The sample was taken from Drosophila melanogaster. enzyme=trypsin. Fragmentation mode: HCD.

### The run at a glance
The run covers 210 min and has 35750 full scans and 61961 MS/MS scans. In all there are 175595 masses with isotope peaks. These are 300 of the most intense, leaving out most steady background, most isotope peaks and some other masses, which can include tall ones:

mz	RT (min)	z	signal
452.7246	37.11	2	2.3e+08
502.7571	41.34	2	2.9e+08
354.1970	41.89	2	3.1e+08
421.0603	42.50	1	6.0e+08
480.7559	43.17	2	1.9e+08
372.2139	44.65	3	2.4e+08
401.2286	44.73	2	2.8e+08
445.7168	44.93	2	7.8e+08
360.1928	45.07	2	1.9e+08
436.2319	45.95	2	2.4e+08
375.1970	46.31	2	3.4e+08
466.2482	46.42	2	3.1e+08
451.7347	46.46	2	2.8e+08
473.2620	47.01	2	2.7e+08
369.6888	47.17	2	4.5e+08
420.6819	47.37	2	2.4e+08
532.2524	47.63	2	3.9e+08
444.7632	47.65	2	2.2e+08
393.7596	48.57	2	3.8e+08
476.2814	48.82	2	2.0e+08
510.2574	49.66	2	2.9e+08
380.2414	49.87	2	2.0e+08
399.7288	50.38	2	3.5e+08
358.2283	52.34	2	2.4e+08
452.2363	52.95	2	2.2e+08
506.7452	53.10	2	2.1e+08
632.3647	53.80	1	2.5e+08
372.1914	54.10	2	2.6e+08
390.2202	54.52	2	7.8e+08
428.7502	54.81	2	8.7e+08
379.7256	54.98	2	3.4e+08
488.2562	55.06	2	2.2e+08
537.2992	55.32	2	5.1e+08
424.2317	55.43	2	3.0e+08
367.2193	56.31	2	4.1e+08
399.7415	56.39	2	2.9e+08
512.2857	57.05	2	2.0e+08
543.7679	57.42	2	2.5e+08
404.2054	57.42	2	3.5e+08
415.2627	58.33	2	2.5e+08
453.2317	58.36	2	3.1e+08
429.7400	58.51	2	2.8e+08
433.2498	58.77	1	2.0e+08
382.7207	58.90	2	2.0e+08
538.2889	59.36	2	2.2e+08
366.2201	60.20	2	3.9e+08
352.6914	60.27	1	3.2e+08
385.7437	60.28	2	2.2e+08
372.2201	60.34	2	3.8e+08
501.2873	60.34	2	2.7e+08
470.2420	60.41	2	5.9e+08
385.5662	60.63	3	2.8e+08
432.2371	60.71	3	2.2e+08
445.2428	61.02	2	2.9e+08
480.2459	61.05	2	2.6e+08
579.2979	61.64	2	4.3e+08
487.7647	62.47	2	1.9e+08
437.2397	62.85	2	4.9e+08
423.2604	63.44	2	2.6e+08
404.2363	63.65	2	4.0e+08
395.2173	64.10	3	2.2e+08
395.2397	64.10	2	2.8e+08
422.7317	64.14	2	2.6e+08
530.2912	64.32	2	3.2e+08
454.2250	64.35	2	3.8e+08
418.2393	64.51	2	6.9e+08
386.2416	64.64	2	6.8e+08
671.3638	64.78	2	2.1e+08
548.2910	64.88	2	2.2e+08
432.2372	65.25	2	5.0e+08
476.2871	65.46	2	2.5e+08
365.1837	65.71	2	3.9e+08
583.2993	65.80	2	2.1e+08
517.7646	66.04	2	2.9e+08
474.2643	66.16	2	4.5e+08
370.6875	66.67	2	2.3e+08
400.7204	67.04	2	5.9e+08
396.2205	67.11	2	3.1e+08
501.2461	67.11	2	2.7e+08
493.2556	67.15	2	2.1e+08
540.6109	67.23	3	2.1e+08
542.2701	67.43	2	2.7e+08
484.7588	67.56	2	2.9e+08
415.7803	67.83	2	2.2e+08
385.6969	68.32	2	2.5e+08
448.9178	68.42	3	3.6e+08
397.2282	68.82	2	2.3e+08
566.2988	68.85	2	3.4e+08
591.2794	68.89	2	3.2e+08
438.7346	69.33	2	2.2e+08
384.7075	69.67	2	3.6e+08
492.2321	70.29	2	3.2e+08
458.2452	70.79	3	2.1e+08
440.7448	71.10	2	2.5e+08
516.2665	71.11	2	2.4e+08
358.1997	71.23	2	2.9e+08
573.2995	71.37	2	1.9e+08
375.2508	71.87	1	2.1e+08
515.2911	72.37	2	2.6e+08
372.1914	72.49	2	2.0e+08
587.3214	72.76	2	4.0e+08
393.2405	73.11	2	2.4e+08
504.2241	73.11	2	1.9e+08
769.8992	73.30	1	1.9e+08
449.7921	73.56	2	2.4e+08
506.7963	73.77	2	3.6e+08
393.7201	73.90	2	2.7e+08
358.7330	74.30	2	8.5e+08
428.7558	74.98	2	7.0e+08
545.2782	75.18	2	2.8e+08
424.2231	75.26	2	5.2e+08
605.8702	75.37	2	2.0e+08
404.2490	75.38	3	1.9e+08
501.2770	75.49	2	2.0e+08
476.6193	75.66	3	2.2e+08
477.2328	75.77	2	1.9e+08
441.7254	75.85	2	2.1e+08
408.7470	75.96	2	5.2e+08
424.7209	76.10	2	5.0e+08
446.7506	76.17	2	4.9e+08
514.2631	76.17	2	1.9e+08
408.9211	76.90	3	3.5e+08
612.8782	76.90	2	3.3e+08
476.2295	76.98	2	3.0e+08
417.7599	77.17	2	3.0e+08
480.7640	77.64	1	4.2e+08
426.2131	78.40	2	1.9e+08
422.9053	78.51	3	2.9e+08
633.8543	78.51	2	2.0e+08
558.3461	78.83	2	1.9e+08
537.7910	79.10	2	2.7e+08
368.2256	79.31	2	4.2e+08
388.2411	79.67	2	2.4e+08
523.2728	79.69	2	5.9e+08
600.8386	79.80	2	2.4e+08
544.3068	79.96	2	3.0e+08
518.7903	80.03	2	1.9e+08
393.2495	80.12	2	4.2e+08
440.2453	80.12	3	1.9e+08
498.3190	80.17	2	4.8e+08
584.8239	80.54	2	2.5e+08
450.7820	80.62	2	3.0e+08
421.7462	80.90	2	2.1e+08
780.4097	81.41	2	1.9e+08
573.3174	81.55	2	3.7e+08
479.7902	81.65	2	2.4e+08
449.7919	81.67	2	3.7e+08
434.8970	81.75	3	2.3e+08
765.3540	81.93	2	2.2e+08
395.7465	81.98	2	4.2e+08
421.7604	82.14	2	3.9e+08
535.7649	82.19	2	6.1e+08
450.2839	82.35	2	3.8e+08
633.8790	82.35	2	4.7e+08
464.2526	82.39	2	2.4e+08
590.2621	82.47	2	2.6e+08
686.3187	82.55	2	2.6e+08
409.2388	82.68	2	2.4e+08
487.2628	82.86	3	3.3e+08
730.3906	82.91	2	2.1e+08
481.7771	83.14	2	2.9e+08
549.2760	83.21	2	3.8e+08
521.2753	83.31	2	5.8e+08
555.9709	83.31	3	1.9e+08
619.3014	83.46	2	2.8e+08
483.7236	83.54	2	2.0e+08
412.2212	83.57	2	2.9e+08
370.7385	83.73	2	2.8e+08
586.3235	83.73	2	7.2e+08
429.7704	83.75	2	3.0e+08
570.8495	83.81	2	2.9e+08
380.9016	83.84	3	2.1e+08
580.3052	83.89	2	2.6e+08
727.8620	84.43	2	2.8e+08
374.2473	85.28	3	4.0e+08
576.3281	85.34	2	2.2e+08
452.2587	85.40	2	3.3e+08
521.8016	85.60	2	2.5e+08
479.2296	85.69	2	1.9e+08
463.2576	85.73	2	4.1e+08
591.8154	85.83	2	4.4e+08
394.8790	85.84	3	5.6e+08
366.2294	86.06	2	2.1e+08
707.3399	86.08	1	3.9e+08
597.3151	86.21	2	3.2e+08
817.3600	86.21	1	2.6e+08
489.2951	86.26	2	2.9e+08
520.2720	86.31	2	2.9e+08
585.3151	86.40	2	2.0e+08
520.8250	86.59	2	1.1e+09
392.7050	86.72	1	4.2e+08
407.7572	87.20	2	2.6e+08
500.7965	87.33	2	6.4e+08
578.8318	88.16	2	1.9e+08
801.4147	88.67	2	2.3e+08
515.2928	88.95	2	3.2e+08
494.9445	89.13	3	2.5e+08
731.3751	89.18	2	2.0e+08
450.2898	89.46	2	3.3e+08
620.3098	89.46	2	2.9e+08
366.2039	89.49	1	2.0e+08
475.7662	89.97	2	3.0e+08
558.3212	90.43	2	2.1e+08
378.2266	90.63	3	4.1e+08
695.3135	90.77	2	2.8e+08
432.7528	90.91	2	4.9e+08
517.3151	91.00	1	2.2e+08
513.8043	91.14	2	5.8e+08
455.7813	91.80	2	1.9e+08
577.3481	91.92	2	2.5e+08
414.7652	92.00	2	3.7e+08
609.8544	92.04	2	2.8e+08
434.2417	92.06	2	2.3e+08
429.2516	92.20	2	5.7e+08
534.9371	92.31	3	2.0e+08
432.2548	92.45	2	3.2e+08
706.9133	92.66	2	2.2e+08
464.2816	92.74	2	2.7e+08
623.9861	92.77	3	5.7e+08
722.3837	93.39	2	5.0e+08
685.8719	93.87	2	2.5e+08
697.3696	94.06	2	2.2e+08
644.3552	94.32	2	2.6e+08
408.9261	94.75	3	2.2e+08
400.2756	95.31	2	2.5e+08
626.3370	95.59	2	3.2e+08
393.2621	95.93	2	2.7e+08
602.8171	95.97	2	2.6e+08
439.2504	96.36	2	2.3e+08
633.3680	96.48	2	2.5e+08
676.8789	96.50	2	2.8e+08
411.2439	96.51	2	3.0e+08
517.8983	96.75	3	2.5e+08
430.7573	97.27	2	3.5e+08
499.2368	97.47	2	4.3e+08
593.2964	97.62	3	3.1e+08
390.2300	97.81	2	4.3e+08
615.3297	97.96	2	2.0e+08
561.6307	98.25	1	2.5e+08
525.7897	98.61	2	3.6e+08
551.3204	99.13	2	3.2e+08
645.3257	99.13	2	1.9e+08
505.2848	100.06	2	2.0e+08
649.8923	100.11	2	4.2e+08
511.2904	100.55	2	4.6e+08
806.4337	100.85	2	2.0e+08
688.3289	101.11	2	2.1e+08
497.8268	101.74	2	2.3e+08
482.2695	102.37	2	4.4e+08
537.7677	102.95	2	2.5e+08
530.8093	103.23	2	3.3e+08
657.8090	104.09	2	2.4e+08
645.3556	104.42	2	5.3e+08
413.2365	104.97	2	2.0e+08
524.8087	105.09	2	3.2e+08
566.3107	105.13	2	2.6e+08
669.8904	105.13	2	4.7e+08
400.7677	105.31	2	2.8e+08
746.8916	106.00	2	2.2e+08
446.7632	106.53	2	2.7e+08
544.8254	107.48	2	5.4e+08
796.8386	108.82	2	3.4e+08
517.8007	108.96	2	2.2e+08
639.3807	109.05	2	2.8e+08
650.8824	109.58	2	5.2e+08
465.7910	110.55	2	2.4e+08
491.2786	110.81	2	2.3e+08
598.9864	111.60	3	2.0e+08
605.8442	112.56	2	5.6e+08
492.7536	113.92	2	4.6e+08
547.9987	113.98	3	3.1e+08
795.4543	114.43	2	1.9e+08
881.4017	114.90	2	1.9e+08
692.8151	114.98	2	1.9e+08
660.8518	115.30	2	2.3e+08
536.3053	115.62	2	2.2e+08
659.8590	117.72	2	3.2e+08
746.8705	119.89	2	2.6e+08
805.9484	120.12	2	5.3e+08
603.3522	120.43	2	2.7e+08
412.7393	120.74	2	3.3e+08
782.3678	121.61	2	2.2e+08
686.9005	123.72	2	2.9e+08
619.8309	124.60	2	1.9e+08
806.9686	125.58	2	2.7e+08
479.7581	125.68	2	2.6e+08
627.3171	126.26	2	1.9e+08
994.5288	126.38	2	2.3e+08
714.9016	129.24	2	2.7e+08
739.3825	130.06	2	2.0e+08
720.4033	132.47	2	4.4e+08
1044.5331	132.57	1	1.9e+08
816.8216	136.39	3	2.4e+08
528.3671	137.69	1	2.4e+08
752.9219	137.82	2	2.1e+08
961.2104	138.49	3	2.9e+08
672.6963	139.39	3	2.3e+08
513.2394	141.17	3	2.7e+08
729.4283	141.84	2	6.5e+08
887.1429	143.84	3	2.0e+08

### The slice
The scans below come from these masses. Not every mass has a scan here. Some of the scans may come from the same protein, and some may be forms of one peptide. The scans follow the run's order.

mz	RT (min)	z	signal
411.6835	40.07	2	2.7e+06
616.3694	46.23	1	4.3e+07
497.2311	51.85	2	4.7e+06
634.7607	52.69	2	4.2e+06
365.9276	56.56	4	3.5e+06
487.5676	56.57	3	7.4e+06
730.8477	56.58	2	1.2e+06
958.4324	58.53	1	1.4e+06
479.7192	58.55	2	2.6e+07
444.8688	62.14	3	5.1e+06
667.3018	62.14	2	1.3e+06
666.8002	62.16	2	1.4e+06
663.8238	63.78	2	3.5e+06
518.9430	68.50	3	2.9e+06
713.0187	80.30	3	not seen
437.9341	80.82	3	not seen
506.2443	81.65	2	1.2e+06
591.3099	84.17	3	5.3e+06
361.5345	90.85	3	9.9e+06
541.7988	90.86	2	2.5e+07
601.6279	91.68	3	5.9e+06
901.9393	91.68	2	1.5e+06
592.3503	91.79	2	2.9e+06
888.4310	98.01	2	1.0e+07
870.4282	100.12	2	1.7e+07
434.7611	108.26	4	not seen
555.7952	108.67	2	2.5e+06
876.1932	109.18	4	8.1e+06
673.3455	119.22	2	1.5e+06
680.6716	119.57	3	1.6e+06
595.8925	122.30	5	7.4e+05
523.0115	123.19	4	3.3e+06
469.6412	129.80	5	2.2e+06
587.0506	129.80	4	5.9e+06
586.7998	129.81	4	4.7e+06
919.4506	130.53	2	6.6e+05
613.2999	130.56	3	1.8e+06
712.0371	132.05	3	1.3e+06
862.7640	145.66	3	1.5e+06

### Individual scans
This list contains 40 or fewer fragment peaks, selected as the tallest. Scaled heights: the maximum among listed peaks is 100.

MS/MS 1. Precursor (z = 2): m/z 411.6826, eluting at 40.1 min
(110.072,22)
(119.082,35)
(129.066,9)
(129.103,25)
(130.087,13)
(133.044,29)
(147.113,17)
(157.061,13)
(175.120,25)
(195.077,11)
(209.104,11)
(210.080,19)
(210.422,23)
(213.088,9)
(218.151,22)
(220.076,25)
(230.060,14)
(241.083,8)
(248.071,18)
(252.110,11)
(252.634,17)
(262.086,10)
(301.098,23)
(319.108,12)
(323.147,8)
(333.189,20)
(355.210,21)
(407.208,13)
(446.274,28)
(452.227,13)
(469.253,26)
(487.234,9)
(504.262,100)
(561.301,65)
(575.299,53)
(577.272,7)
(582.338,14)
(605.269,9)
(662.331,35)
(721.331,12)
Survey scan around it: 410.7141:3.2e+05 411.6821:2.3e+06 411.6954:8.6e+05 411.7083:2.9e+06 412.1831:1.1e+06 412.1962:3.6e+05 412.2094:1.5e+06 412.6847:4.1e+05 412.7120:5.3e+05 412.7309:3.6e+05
Match: C(cam)SAPMTR (90%)
Peak annotations: 175.120 = y1; 407.208 = y3; 504.262 = y4; 252.634 = y4^2; 575.299 = y5; 662.331 = y6; 248.071 = b2; 319.108 = b3; 487.234 = y4-NH3; 230.060 = b2-H2O; 301.098 = b3-H2O; 133.044 = a1; 220.076 = a2
Likely interfering peptide: TC(cam)DIASR, charge 2, m/z 411.69; its peaks: 262.086 = b2; 333.189 = y3; 446.274 = y4; 561.301 = y5; 721.331 = y6

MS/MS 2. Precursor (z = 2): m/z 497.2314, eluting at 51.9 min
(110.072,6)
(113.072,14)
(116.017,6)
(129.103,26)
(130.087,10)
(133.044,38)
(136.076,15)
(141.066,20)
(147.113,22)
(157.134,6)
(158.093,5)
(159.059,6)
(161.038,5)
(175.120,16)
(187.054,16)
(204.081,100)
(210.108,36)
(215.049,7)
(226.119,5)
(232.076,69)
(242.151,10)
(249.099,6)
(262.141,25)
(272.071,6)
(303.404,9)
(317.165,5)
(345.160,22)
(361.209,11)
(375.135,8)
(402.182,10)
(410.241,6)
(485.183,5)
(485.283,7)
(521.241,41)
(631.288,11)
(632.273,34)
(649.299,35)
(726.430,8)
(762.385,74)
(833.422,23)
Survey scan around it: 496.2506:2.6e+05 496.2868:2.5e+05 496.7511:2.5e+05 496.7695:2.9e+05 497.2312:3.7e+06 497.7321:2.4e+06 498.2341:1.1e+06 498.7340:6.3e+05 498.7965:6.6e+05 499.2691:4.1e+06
Match: C(cam)AIQC(cam)VDK (99%)
Peak annotations: 147.113 = y1; 262.141 = y2; 361.209 = y3; 521.241 = y4; 649.299 = y5; 762.385 = y6; 833.422 = y7; 232.076 = b2; 345.160 = b3; 129.103 = y1-H2O; 130.087 = y1-NH3; 631.288 = y5-H2O; 632.273 = y5-NH3; 133.044 = a1; 204.081 = a2; 317.165 = a3; 242.151 = int(IQ); 375.135 = int(C(cam)VD); 402.182 = int(IQC(cam))

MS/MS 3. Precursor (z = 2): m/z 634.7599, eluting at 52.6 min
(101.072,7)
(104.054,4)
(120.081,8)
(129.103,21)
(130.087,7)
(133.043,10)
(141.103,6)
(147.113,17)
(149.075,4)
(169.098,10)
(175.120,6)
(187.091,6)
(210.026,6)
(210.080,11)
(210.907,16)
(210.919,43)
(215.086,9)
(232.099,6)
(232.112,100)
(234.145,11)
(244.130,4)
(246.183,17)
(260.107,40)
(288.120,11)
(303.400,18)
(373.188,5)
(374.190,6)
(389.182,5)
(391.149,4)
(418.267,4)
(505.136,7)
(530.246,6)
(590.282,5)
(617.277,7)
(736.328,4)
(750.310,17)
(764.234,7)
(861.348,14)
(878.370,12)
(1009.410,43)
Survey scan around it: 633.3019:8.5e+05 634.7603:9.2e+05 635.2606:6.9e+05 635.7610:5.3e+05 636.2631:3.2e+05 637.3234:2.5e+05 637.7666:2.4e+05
Match: C(cam)VMQC(cam)NDDVK (99%)
Peak annotations: 147.113 = y1; 246.183 = y2; 590.282 = y5; 750.310 = y6; 878.370 = y7; 1009.410 = y8; 260.107 = b2; 391.149 = b3; 129.103 = y1-H2O; 130.087 = y1-NH3; 861.348 = y7-NH3; 133.043 = a1; 232.112 = a2; 505.136 = int(C(cam)NDD); 101.072 = Imm-Q; 104.054 = Imm-M

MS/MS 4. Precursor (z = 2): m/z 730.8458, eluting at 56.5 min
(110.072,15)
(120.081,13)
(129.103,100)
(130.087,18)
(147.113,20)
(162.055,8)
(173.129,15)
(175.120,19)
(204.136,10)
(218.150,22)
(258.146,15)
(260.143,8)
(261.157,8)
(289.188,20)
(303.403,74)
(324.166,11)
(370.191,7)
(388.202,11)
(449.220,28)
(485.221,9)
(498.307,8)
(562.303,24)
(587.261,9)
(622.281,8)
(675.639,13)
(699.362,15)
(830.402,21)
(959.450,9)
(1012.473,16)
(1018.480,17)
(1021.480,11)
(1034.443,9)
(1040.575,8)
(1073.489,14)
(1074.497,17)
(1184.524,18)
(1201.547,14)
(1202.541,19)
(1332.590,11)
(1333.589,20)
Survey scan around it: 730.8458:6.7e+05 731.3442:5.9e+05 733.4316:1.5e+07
Match: KMQNEMHLC(cam)AAK (99%)
Peak annotations: 147.113 = y1; 218.150 = y2; 289.188 = y3; 449.220 = y4; 562.303 = y5; 699.362 = y6; 830.402 = y7; 959.450 = y8; 1073.489 = y9; 1201.547 = y10; 1332.590 = y11; 260.143 = b2; 388.202 = b3; 1012.473 = b8; 129.103 = y1-H2O; 130.087 = y1-NH3; 1184.524 = y10-NH3; 370.191 = b3-H2O; 485.221 = b4-NH3; 110.072 = Imm-H; 1074.497 = y9 M+1; 1202.541 = y10 M+1

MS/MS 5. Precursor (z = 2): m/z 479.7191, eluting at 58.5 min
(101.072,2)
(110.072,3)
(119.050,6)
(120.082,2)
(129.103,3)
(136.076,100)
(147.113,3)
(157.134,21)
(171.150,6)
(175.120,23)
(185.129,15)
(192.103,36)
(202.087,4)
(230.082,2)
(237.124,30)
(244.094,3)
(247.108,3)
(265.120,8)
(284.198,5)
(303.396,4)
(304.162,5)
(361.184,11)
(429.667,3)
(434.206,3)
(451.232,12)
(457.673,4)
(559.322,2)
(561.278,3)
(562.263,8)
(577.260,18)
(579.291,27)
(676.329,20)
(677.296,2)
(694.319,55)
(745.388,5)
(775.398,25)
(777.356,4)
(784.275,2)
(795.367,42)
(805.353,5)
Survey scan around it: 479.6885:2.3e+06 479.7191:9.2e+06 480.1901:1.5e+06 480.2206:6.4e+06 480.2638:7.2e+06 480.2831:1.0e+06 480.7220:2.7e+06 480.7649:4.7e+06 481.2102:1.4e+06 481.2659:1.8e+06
Match: YTDQFER (99%)
Peak annotations: 175.120 = y1; 304.162 = y2; 451.232 = y3; 579.291 = y4; 694.319 = y5; 795.367 = y6; 265.120 = b2; 434.206 = y3-NH3; 561.278 = y4-H2O; 562.263 = y4-NH3; 677.296 = y5-NH3; 777.356 = y6-H2O; 247.108 = b2-H2O; 237.124 = a2; 244.094 = int(DQ); 101.072 = Imm-Q; 120.082 = Imm-F; 136.076 = Imm-Y

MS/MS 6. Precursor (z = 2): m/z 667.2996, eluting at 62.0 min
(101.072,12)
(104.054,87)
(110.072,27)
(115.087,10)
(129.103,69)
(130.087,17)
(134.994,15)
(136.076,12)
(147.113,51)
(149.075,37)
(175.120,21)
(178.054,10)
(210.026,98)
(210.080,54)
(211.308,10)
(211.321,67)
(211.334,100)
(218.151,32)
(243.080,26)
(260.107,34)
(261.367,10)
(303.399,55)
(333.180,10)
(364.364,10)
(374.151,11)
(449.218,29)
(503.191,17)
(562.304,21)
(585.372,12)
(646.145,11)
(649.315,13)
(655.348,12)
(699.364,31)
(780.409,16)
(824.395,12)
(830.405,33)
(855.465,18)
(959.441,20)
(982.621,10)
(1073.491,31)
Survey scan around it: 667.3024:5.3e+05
Match: MQNEMHLC(cam)AAK selected as M+1 (99%)
Peak annotations: 147.113 = y1; 218.151 = y2; 449.218 = y4; 562.304 = y5; 699.364 = y6; 830.405 = y7; 959.441 = y8; 1073.491 = y9; 260.107 = b2; 374.151 = b3; 503.191 = b4; 129.103 = y1-H2O; 130.087 = y1-NH3; 243.080 = b2-NH3; 101.072 = Imm-Q; 104.054 = Imm-M; 110.072 = Imm-H

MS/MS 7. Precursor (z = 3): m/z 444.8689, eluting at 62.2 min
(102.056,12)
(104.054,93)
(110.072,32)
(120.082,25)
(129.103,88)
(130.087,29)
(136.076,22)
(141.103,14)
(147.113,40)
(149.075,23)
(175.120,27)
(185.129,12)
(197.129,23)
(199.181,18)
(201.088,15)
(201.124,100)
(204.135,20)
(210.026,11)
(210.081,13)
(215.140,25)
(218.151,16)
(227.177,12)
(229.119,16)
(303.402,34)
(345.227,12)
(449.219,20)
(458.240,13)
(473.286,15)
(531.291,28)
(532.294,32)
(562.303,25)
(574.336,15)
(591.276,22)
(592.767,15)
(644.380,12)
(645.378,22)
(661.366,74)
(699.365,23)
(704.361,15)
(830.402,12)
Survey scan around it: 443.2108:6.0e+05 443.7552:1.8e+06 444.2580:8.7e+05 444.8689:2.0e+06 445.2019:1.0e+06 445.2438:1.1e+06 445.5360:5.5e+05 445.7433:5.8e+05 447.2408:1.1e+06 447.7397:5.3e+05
Against scan 4, the neutral mass is about 128.09 Da lighter. Recurring here: scan 4's y1, y2, y4, y5, y6 and y7.
Match: MQNEMHLC(cam)AAK (99%)
Peak annotations: 147.113 = y1; 218.151 = y2; 449.219 = y4; 562.303 = y5; 699.365 = y6; 830.402 = y7; 129.103 = y1-H2O; 130.087 = y1-NH3; 201.124 = y2-NH3; 592.767 = y10-NH3^2; 102.056 = Imm-E; 104.054 = Imm-M; 110.072 = Imm-H

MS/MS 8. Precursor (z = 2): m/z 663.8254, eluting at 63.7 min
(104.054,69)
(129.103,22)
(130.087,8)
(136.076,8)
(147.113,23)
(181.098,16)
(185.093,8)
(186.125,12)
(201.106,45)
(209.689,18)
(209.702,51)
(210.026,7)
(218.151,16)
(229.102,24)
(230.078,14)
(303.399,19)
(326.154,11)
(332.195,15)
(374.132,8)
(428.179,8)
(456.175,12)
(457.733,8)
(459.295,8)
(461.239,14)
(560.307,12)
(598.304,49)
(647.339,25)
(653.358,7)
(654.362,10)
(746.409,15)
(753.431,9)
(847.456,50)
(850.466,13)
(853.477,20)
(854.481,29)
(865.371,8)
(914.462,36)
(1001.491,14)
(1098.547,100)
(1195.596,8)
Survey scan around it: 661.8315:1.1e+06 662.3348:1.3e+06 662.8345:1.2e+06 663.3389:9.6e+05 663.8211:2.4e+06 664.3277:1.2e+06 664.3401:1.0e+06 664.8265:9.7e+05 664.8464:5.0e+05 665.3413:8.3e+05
Match: MPPSPNEDQIAK (99%)
Peak annotations: 147.113 = y1; 218.151 = y2; 459.295 = y4; 914.462 = y8; 457.733 = y8^2; 1001.491 = y9; 1098.547 = y10; 1195.596 = y11; 598.304 = y11^2; 229.102 = b2; 326.154 = b3; 129.103 = y1-H2O; 130.087 = y1-NH3; 201.106 = a2; 185.093 = int(PS); 428.179 = int(SPNE); 456.175 = int(PNED); 104.054 = Imm-M

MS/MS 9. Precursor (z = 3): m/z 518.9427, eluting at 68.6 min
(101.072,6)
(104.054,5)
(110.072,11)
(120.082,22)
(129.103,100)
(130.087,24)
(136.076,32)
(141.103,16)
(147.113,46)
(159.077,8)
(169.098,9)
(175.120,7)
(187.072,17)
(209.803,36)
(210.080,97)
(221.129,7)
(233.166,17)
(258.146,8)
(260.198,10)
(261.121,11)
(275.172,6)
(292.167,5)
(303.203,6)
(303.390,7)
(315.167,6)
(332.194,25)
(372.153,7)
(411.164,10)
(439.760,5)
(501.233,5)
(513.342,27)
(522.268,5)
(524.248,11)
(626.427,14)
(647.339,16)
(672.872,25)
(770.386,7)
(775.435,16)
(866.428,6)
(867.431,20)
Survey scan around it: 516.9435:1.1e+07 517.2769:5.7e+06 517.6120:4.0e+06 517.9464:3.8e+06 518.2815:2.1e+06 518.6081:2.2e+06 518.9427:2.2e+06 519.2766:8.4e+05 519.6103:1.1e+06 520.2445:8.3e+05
Match: VKMPPSPNEDQIAK selected as M+1 (60%); another sequence or form (40%)
Peak annotations: 147.113 = y1; 129.103 = y1-H2O; 130.087 = y1-NH3; 101.072 = Imm-Q; 104.054 = Imm-M

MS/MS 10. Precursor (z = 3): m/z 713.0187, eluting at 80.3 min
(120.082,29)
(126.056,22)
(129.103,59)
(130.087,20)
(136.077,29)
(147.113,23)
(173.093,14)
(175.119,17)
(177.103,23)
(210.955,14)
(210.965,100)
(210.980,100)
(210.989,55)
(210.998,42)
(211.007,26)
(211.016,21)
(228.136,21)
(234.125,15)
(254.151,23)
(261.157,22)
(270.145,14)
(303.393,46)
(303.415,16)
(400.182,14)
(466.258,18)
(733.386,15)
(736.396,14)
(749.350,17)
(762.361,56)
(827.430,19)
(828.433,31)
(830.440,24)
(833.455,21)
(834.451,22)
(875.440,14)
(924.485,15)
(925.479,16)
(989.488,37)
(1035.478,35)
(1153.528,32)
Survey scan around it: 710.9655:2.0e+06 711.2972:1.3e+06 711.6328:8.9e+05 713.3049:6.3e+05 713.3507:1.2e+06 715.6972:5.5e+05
Match: KFEGSAEASQININC(cam)VQNK (90%)
Peak annotations: 147.113 = y1; 261.157 = y2; 762.361 = y6; 875.440 = y7; 989.488 = y8; 749.350 = b7; 1035.478 = b10; 129.103 = y1-H2O; 130.087 = y1-NH3; 120.082 = Imm-F

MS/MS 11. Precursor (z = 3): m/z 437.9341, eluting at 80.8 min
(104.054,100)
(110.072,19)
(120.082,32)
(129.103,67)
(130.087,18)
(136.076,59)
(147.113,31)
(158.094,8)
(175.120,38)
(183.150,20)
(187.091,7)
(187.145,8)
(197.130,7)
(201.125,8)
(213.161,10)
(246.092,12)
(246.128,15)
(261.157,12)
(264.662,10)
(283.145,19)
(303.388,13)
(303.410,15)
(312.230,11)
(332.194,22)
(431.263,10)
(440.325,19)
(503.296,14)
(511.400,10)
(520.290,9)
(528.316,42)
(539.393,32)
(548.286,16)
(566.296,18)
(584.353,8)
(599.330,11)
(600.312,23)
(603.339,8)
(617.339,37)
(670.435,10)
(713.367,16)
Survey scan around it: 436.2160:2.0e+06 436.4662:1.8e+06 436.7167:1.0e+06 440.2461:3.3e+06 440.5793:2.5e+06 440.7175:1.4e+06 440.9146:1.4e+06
Match: KVLVVMNPVANK (99%)
Peak annotations: 147.113 = y1; 261.157 = y2; 332.194 = y3; 431.263 = y4; 528.316 = y5; 264.662 = y5^2; 440.325 = b4; 539.393 = b5; 670.435 = b6; 129.103 = y1-H2O; 130.087 = y1-NH3; 511.400 = a5; 312.230 = int(VLV); 104.054 = Imm-M

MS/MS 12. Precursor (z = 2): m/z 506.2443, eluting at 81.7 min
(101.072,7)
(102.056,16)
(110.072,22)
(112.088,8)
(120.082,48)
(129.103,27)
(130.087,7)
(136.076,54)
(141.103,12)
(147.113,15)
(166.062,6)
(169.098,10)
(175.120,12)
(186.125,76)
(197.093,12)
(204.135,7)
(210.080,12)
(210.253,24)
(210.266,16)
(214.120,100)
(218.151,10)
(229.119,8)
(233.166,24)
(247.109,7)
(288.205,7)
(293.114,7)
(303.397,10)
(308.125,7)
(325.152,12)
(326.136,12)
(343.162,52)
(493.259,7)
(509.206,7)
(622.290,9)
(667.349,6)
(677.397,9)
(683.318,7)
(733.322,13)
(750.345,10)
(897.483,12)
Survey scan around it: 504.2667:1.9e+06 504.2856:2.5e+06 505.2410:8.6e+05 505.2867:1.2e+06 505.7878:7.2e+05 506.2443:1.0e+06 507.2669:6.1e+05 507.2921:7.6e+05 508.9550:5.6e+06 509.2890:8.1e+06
Match: no peptide assigned

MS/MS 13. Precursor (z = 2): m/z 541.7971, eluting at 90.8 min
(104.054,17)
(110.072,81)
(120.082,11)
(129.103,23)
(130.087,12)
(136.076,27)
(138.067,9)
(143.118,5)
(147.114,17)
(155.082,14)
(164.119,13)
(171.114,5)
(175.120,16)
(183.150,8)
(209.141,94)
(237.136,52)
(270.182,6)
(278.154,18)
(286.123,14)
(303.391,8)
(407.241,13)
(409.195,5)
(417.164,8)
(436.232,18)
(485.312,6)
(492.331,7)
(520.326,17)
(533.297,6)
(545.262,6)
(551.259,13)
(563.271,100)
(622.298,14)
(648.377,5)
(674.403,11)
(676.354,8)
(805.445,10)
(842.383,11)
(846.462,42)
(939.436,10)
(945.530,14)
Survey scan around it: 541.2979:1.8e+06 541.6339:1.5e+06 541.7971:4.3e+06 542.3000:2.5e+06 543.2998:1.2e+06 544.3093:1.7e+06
Match: HVGLIPGMMK (99%)
Peak annotations: 147.114 = y1; 278.154 = y2; 409.195 = y3; 563.271 = y5; 676.354 = y6; 846.462 = y8; 945.530 = y9; 237.136 = b2; 407.241 = b4; 520.326 = b5; 674.403 = b7; 805.445 = b8; 129.103 = y1-H2O; 130.087 = y1-NH3; 209.141 = a2; 492.331 = a5; 143.118 = int(GL-CO); 155.082 = int(PG); 171.114 = int(GL); 270.182 = int(VGL); 286.123 = int(PGM); 417.164 = int(PGMM); 104.054 = Imm-M; 110.072 = Imm-H

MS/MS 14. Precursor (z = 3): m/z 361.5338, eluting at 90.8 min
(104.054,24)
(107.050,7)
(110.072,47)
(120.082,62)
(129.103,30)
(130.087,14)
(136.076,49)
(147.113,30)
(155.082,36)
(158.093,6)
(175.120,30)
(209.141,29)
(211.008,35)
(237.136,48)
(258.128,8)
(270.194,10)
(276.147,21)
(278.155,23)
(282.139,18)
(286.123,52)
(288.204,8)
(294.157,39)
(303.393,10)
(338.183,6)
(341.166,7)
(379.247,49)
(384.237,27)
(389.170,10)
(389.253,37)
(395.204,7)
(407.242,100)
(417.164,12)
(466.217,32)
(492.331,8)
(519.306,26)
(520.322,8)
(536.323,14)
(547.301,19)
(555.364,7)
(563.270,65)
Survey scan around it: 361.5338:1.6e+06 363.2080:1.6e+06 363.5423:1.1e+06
The same neutral mass as scan 13, at another charge and at about the same time. The peaks in common include scan 13's b2, b4, b5, y1, y2 and y5.
Match: HVGLIPGMMK (99%)
Peak annotations: 147.113 = y1; 278.155 = y2; 466.217 = y4; 563.270 = y5; 282.139 = y5^2; 237.136 = b2; 294.157 = b3; 407.242 = b4; 520.322 = b5; 129.103 = y1-H2O; 130.087 = y1-NH3; 276.147 = b3-H2O; 209.141 = a2; 379.247 = a4; 492.331 = a5; 155.082 = int(PG); 286.123 = int(PGM); 417.164 = int(PGMM); 104.054 = Imm-M; 110.072 = Imm-H

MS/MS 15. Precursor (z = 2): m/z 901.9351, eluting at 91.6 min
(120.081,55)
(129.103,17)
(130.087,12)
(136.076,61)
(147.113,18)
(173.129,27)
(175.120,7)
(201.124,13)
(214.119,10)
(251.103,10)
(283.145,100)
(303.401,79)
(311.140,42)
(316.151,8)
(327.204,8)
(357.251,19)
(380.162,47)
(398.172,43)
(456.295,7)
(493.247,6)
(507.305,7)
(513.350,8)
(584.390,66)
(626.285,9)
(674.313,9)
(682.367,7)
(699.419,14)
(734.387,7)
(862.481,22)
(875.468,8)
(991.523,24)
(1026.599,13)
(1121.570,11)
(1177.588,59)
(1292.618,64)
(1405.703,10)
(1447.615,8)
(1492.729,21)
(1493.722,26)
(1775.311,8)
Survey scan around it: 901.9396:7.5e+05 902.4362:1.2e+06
Match: FYSIDGEEYDARPIK (99%)
Peak annotations: 147.113 = y1; 357.251 = y3; 513.350 = y4; 584.390 = y5; 699.419 = y6; 862.481 = y7; 991.523 = y8; 1177.588 = y10; 1292.618 = y11; 1405.703 = y12; 1492.729 = y13; 311.140 = b2; 398.172 = b3; 626.285 = b5; 129.103 = y1-H2O; 130.087 = y1-NH3; 380.162 = b3-H2O; 493.247 = b4-H2O; 283.145 = a2; 173.129 = int(SI-CO); 201.124 = int(SI); 251.103 = int(YS); 316.151 = int(SID); 120.081 = Imm-F; 136.076 = Imm-Y; 1493.722 = y13 M+1

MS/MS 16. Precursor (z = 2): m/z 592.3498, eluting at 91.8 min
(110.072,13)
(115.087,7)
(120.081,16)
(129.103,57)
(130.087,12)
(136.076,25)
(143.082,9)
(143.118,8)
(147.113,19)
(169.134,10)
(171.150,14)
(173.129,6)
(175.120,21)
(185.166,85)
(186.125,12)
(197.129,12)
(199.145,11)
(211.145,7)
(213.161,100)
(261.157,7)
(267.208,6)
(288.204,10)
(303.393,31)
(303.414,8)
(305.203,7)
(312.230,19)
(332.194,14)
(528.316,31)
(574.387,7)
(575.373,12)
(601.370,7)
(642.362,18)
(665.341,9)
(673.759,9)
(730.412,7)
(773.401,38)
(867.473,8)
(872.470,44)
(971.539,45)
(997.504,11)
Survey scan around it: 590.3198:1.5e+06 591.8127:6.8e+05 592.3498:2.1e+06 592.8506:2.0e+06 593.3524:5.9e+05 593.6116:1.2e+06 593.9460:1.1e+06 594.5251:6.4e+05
Against scan 11, this peptide measures about 128.10 Da lighter. The peaks in common include that scan's y1, y2, y3 and y5. Shifted by that mass: that scan's b4 to 312.230 (b3 here).
Match: VLVVMNPVANK (99%)
Peak annotations: 147.113 = y1; 261.157 = y2; 332.194 = y3; 528.316 = y5; 642.362 = y6; 773.401 = y7; 872.470 = y8; 971.539 = y9; 213.161 = b2; 312.230 = b3; 129.103 = y1-H2O; 130.087 = y1-NH3; 185.166 = a2; 169.134 = int(PV-CO); 171.150 = int(VV-CO); 197.129 = int(PV); 199.145 = int(VV)

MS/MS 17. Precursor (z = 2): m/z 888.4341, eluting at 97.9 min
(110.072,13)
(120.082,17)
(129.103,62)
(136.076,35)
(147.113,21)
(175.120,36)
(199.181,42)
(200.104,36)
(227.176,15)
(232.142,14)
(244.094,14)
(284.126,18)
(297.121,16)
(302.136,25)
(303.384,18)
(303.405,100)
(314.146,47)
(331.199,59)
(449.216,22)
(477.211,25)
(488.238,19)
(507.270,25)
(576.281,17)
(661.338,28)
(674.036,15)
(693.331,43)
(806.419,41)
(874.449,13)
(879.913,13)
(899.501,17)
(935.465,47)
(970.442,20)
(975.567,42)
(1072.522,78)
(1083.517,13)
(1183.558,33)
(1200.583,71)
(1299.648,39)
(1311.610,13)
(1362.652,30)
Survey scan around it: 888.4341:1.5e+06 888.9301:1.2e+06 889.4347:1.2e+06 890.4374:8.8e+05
Match: AQNYVQHELGEFQGR (99%)
Peak annotations: 175.120 = y1; 232.142 = y2; 507.270 = y4; 693.331 = y6; 806.419 = y7; 935.465 = y8; 1072.522 = y9; 1200.583 = y10; 1299.648 = y11; 200.104 = b2; 314.146 = b3; 477.211 = b4; 576.281 = b5; 970.442 = b8; 1083.517 = b9; 1183.558 = y10-NH3; 297.121 = b3-NH3; 449.216 = a4; 879.913 = parent-NH3^2; 110.072 = Imm-H; 120.082 = Imm-F; 136.076 = Imm-Y

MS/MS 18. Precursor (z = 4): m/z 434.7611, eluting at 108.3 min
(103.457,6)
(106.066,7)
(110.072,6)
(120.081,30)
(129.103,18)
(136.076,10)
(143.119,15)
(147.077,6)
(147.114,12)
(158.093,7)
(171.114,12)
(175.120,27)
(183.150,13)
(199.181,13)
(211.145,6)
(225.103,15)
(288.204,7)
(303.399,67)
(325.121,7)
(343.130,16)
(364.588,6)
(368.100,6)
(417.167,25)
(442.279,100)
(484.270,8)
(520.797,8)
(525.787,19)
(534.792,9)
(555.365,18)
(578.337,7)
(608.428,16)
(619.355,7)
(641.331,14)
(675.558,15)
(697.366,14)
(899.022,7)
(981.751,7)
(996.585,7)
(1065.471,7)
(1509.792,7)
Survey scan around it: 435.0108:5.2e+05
Match: RRGNLC(cam)PITILPLGR (90%)
Peak annotations: 175.120 = y1; 442.279 = y4; 555.365 = y5; 534.792 = b9^2; 158.093 = y1-NH3; 525.787 = b9-H2O^2

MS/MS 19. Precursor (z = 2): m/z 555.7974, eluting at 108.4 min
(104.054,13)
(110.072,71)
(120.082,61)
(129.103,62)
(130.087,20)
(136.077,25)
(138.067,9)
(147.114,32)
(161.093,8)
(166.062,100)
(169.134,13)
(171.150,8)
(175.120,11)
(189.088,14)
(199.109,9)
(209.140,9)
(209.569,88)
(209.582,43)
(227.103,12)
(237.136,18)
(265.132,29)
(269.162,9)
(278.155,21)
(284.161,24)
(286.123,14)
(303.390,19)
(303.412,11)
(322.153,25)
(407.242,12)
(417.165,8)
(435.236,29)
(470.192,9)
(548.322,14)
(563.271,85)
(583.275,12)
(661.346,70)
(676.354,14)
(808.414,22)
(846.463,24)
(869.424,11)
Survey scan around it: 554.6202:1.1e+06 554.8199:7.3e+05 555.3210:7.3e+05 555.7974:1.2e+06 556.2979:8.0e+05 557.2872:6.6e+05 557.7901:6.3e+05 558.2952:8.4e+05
Compared with scan 13, the neutral mass is about 28.00 Da heavier. Shared peaks include scan 13's y1, y2, y5, y6 and y8. Moved by the same mass: scan 13's b2 to 265.132, b4 to 435.236, b5 to 548.322.
Match: (fo)-HVGLIPGMMK (90%)
Peak annotations: 147.114 = y1; 278.155 = y2; 563.271 = y5; 676.354 = y6; 846.463 = y8; 166.062 = b1; 265.132 = b2; 322.153 = b3; 435.236 = b4; 548.322 = b5; 129.103 = y1-H2O; 130.087 = y1-NH3; 138.067 = a1; 237.136 = a2; 407.242 = a4; 286.123 = int(PGM); 417.165 = int(PGMM); 104.054 = Imm-M; 110.072 = Imm-H

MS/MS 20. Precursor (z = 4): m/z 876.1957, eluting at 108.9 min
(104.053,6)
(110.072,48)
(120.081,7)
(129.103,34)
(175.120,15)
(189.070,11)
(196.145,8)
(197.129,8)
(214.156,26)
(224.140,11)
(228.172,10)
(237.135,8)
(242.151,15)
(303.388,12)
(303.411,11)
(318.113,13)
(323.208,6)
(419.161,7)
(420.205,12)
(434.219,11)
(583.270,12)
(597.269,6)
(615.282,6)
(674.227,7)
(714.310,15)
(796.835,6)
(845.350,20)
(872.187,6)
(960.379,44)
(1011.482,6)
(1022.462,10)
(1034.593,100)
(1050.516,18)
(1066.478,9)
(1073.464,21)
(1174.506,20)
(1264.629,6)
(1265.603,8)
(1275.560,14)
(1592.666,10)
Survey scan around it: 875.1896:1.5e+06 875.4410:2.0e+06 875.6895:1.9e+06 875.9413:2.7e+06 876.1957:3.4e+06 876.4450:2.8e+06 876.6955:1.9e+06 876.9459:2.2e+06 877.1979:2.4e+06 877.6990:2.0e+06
Match: no peptide assigned

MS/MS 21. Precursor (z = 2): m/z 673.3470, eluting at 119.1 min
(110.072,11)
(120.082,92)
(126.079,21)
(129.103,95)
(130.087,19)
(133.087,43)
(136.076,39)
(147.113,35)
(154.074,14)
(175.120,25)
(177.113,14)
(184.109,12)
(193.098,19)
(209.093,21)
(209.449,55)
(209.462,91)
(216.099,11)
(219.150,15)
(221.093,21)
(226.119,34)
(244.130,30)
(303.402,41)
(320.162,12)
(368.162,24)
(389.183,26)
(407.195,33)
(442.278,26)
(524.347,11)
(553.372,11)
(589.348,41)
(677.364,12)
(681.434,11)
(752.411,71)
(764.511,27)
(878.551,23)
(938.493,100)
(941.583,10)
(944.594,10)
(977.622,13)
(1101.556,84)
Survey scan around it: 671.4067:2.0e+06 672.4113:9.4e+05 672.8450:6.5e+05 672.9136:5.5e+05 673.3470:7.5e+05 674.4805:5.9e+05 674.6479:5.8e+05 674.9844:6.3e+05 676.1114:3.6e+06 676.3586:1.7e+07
Match: DKYWYFGPLR selected as M+1 (99%)
Peak annotations: 175.120 = y1; 442.278 = y4; 589.348 = y5; 752.411 = y6; 938.493 = y7; 1101.556 = y8; 244.130 = b2; 407.195 = b3; 226.119 = b2-H2O; 389.183 = b3-H2O; 368.162 = int(YFG); 120.082 = Imm-F; 136.076 = Imm-Y

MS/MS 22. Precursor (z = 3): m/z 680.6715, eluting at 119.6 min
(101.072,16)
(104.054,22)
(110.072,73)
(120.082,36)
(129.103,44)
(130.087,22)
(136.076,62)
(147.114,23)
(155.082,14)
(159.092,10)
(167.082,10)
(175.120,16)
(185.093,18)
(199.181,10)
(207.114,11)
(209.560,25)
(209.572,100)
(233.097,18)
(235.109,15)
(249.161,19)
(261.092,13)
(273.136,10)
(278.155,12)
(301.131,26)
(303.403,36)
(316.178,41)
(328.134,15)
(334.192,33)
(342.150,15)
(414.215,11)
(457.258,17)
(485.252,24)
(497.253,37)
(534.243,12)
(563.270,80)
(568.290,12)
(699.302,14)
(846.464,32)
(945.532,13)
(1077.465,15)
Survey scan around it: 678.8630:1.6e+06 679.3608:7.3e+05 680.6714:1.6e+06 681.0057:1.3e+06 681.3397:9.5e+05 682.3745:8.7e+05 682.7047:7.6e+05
Match: C(pyrocam)AIQC(cam)VDKHVGLIPGMMK (40%); another sequence or form (60%)
Peak annotations: 147.114 = y1; 278.155 = y2; 563.270 = y5; 846.464 = y8; 945.532 = y9; 328.134 = b3; 129.103 = y1-H2O; 130.087 = y1-NH3; 1077.465 = b9-H2O; 101.072 = Imm-Q; 104.054 = Imm-M; 110.072 = Imm-H

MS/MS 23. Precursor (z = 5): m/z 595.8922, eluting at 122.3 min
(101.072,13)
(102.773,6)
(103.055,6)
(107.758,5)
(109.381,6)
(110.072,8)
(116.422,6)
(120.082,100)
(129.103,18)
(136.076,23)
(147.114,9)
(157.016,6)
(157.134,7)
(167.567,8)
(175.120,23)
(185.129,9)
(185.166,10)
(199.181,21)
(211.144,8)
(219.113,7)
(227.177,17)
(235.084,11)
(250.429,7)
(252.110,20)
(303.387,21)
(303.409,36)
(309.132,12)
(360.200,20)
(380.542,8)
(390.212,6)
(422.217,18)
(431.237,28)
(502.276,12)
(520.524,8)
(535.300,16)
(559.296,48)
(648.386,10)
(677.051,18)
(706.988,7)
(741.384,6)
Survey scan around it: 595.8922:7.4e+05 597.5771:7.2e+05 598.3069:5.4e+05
Match: none found

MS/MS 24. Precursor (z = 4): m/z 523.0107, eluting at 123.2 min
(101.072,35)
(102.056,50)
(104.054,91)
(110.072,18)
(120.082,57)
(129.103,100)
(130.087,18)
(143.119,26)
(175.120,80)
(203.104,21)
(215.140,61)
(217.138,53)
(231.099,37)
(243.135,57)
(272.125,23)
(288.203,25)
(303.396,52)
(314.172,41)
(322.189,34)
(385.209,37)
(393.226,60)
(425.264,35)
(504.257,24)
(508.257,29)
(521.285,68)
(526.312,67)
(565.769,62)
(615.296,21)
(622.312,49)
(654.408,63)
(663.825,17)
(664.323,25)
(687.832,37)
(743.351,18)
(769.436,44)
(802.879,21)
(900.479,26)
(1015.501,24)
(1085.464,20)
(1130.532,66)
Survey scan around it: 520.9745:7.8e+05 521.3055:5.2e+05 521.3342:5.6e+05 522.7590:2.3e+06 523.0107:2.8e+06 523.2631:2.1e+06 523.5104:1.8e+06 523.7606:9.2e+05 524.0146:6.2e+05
Match: IEAAVTEMIDDMDKTHLR selected as M+1 (99%)
Peak annotations: 175.120 = y1; 288.203 = y2; 425.264 = y3; 526.312 = y4; 654.408 = y5; 769.436 = y6; 900.479 = y7; 1015.501 = y8; 508.257 = y8^2; 1130.532 = y9; 565.769 = y9^2; 622.312 = y10^2; 687.832 = y11^2; 802.879 = y13^2; 243.135 = b2; 314.172 = b3; 385.209 = b4; 743.351 = y12-H2O^2; 215.140 = a2; 203.104 = int(TE-CO); 231.099 = int(TE); 272.125 = int(EAA); 102.056 = Imm-E; 104.054 = Imm-M; 110.072 = Imm-H

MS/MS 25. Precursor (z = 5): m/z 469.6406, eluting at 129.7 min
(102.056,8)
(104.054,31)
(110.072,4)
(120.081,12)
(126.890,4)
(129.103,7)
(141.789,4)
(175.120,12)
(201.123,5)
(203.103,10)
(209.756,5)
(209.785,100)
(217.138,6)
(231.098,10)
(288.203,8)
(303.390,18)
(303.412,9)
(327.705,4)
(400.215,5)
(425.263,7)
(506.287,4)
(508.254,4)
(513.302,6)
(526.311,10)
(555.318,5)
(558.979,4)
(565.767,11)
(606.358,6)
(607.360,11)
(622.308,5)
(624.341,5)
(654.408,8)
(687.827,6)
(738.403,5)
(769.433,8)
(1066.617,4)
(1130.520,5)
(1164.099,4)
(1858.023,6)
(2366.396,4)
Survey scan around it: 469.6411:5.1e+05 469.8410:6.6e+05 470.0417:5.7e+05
Match: QKIEAAVTEMIDDMDKTHLR (99%)
Peak annotations: 175.120 = y1; 288.203 = y2; 425.263 = y3; 526.311 = y4; 654.408 = y5; 327.705 = y5^2; 769.433 = y6; 508.254 = y8^2; 1130.520 = y9; 565.767 = y9^2; 622.308 = y10^2; 687.827 = y11^2; 624.341 = b6-NH3; 102.056 = Imm-E; 104.054 = Imm-M; 110.072 = Imm-H

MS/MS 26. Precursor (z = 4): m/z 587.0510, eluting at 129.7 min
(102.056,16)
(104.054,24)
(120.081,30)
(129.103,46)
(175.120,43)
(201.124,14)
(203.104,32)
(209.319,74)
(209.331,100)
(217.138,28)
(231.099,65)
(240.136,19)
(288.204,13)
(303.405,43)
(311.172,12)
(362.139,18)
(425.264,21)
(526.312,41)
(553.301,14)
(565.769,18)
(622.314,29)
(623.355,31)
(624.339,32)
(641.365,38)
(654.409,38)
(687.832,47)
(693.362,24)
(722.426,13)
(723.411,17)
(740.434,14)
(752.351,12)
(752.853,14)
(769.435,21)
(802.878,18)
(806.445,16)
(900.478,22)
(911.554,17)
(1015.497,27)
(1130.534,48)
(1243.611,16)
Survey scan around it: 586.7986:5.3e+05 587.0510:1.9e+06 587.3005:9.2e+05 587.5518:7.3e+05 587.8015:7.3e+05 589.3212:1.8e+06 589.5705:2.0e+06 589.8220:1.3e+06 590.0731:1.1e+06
Match: QKIEAAVTEMIDDMDKTHLR selected as M+1 (99%)
Peak annotations: 175.120 = y1; 288.204 = y2; 425.264 = y3; 526.312 = y4; 654.409 = y5; 769.435 = y6; 900.478 = y7; 1015.497 = y8; 1130.534 = y9; 565.769 = y9^2; 1243.611 = y10; 622.314 = y10^2; 687.832 = y11^2; 752.351 = y12^2; 802.878 = y13^2; 641.365 = b6; 740.434 = b7; 240.136 = b2-NH3; 553.301 = b5-NH3; 623.355 = b6-H2O; 624.339 = b6-NH3; 722.426 = b7-H2O; 723.411 = b7-NH3; 201.124 = int(VT); 203.104 = int(TE-CO); 231.099 = int(TE); 362.139 = int(TEM); 102.056 = Imm-E; 104.054 = Imm-M; 752.853 = y12^2 M+1

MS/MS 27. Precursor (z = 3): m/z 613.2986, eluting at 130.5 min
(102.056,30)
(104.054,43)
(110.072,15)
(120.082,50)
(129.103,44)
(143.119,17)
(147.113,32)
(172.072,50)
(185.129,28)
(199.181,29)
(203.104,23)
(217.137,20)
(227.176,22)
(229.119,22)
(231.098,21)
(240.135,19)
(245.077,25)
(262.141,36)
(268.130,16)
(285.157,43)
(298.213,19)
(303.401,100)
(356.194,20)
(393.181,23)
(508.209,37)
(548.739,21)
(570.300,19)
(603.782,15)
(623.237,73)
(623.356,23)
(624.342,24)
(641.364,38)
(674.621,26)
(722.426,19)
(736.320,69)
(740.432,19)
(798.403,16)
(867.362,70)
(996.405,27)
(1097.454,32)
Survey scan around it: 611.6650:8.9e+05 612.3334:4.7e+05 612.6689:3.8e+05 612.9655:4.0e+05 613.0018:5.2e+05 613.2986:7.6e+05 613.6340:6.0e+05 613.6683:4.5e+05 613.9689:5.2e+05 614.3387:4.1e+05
Match: QKIEAAVTEMIDDMDK selected as M+1 (99%)
Peak annotations: 147.113 = y1; 262.141 = y2; 393.181 = y3; 508.209 = y4; 623.237 = y5; 736.320 = y6; 867.362 = y7; 996.405 = y8; 1097.454 = y9; 641.364 = b6; 740.432 = b7; 129.103 = y1-H2O; 240.135 = b2-NH3; 623.356 = b6-H2O; 624.342 = b6-NH3; 722.426 = b7-H2O; 203.104 = int(TE-CO); 229.119 = int(ID); 231.098 = int(TE); 102.056 = Imm-E; 104.054 = Imm-M

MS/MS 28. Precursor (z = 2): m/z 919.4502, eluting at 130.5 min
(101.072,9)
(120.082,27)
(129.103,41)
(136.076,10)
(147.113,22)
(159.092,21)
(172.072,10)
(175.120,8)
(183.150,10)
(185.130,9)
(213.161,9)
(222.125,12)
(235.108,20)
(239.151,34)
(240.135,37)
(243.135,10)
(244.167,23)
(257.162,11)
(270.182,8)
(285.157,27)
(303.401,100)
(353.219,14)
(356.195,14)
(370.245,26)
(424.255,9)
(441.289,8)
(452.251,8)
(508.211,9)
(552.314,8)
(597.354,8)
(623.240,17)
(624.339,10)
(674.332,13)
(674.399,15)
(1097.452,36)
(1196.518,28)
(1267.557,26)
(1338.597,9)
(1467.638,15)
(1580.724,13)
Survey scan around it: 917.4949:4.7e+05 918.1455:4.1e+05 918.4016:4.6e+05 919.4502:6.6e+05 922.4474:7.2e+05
Match: QKIEAAVTEMIDDMDK selected as M+1 (99%)
Peak annotations: 147.113 = y1; 508.211 = y4; 623.240 = y5; 1097.452 = y9; 1196.518 = y10; 1267.557 = y11; 1338.597 = y12; 1467.638 = y13; 1580.724 = y14; 257.162 = b2; 370.245 = b3; 129.103 = y1-H2O; 239.151 = b2-H2O; 240.135 = b2-NH3; 353.219 = b3-NH3; 552.314 = b5-H2O; 624.339 = b6-NH3; 101.072 = a1; 243.135 = int(IE)

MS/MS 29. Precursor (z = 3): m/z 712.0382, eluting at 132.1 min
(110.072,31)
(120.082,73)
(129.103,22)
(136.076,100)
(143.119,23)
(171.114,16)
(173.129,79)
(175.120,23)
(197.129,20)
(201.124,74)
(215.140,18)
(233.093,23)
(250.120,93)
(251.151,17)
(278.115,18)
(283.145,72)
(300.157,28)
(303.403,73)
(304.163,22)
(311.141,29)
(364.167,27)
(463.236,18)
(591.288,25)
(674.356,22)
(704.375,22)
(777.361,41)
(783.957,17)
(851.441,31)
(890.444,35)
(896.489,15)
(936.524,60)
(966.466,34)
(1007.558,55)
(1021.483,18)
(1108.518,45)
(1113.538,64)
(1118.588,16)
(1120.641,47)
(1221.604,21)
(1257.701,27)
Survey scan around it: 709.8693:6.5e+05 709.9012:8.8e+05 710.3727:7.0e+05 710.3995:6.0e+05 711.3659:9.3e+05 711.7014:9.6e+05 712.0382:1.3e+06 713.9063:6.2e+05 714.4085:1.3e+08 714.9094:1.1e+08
Match: NYC(cam)EPVLHLAGYSVEILR selected as M+1 (90%)
Peak annotations: 175.120 = y1; 936.524 = y8; 1007.558 = y9; 1120.641 = y10; 1257.701 = y11; 783.957 = y14^2; 278.115 = b2; 250.120 = a2; 110.072 = Imm-H; 136.076 = Imm-Y

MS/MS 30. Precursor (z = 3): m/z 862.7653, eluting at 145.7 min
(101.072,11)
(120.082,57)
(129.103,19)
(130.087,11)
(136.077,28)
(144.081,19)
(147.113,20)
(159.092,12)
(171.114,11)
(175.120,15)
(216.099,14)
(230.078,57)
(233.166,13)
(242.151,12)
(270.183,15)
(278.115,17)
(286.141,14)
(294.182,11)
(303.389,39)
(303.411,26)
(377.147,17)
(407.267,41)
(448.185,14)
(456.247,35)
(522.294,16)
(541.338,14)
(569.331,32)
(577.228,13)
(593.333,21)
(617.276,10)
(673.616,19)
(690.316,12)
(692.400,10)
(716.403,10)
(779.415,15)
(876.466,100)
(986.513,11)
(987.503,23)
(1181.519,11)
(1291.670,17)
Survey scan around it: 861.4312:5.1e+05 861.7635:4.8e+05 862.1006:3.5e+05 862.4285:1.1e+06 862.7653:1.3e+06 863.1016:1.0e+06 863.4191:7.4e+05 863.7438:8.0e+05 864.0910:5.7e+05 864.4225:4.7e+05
Match: DNFAELESQFISSLQPGWEFIK selected as M+1 (98%)
Peak annotations: 147.113 = y1; 407.267 = y3; 779.415 = y6; 876.466 = y7; 1291.670 = y11; 230.078 = b2; 377.147 = b3; 448.185 = b4; 577.228 = b5; 690.316 = b6; 1181.519 = b10; 129.103 = y1-H2O; 130.087 = y1-NH3; 986.513 = y8-H2O; 987.503 = y8-NH3; 216.099 = int(SQ); 242.151 = int(LQ); 617.276 = int(PGWEF); 101.072 = Imm-Q; 120.082 = Imm-F; 159.092 = Imm-W

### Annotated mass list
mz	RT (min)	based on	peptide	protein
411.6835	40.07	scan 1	C(cam)SAPMTR	GEO08987p1 (Q7JVK8)
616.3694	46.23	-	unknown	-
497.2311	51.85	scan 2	C(cam)AIQC(cam)VDK	GEO08987p1 (Q7JVK8)
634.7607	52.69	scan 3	C(cam)VMQC(cam)NDDVK	GEO08987p1 (Q7JVK8)
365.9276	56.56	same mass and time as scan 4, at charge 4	KMQNEMHLC(cam)AAK	GEO08987p1 (Q7JVK8)
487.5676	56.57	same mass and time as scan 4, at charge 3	KMQNEMHLC(cam)AAK	GEO08987p1 (Q7JVK8)
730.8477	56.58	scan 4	KMQNEMHLC(cam)AAK	GEO08987p1 (Q7JVK8)
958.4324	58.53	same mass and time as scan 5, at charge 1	YTDQFER	GEO08987p1 (Q7JVK8)
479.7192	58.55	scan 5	YTDQFER	GEO08987p1 (Q7JVK8)
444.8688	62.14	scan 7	MQNEMHLC(cam)AAK	GEO08987p1 (Q7JVK8)
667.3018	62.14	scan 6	MQNEMHLC(cam)AAK selected as M+1	GEO08987p1 (Q7JVK8)
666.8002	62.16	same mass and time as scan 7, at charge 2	MQNEMHLC(cam)AAK	GEO08987p1 (Q7JVK8)
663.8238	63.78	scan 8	MPPSPNEDQIAK	GEO08987p1 (Q7JVK8)
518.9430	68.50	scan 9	VKMPPSPNEDQIAK selected as M+1 (uncertain)	GEO08987p1 (Q7JVK8), if the peptide is right
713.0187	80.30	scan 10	KFEGSAEASQININC(cam)VQNK	Mulk
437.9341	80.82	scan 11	KVLVVMNPVANK	Mulk
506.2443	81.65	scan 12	unknown	-
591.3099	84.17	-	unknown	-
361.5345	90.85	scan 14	HVGLIPGMMK	GEO08987p1 (Q7JVK8)
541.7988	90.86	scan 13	HVGLIPGMMK	GEO08987p1 (Q7JVK8)
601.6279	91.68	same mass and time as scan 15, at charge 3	FYSIDGEEYDARPIK	Mulk
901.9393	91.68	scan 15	FYSIDGEEYDARPIK	Mulk
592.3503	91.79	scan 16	VLVVMNPVANK	Mulk
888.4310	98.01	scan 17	AQNYVQHELGEFQGR	GEO08987p1 (Q7JVK8)
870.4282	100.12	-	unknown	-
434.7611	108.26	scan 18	RRGNLC(cam)PITILPLGR	Mulk
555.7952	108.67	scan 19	(fo)-HVGLIPGMMK	GEO08987p1 (Q7JVK8)
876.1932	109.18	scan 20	unknown	-
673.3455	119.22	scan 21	DKYWYFGPLR selected as M+1	Mulk
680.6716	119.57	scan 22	C(pyrocam)AIQC(cam)VDKHVGLIPGMMK (only a guess)	GEO08987p1 (Q7JVK8), if the peptide is right
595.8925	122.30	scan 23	unknown	-
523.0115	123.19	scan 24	IEAAVTEMIDDMDKTHLR selected as M+1	GEO08987p1 (Q7JVK8)
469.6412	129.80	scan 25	QKIEAAVTEMIDDMDKTHLR	GEO08987p1 (Q7JVK8)
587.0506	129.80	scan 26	QKIEAAVTEMIDDMDKTHLR selected as M+1	GEO08987p1 (Q7JVK8)
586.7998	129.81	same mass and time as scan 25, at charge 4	QKIEAAVTEMIDDMDKTHLR	GEO08987p1 (Q7JVK8)
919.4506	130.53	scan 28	QKIEAAVTEMIDDMDK selected as M+1	GEO08987p1 (Q7JVK8)
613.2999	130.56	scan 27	QKIEAAVTEMIDDMDK selected as M+1	GEO08987p1 (Q7JVK8)
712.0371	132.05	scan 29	NYC(cam)EPVLHLAGYSVEILR selected as M+1	Mulk
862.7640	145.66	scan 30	DNFAELESQFISSLQPGWEFIK selected as M+1	Mulk

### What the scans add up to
- Scans 1, 2, 3, 4, 5, 6, 7, 8, 13, 14, 17, 19, 24, 25, 26, 27 and 28: 12 peptides of GEO08987p1 (Dmel\CG5323, Q7JVK8). These scans cover residues 7-38, 57-78, 82-91 and 94-130 of its 146 residues. Scans 9 and 22 may belong here too.
- Scans 10, 11, 15, 16, 18, 21, 29 and 30: 8 peptides of Acylglycerol kinase, mitochondrial (Mulk, Q9VL10). These scans cover residues 56-67, 76-93, 133-147, 225-234, 309-349 and 382-396 of its 408 residues.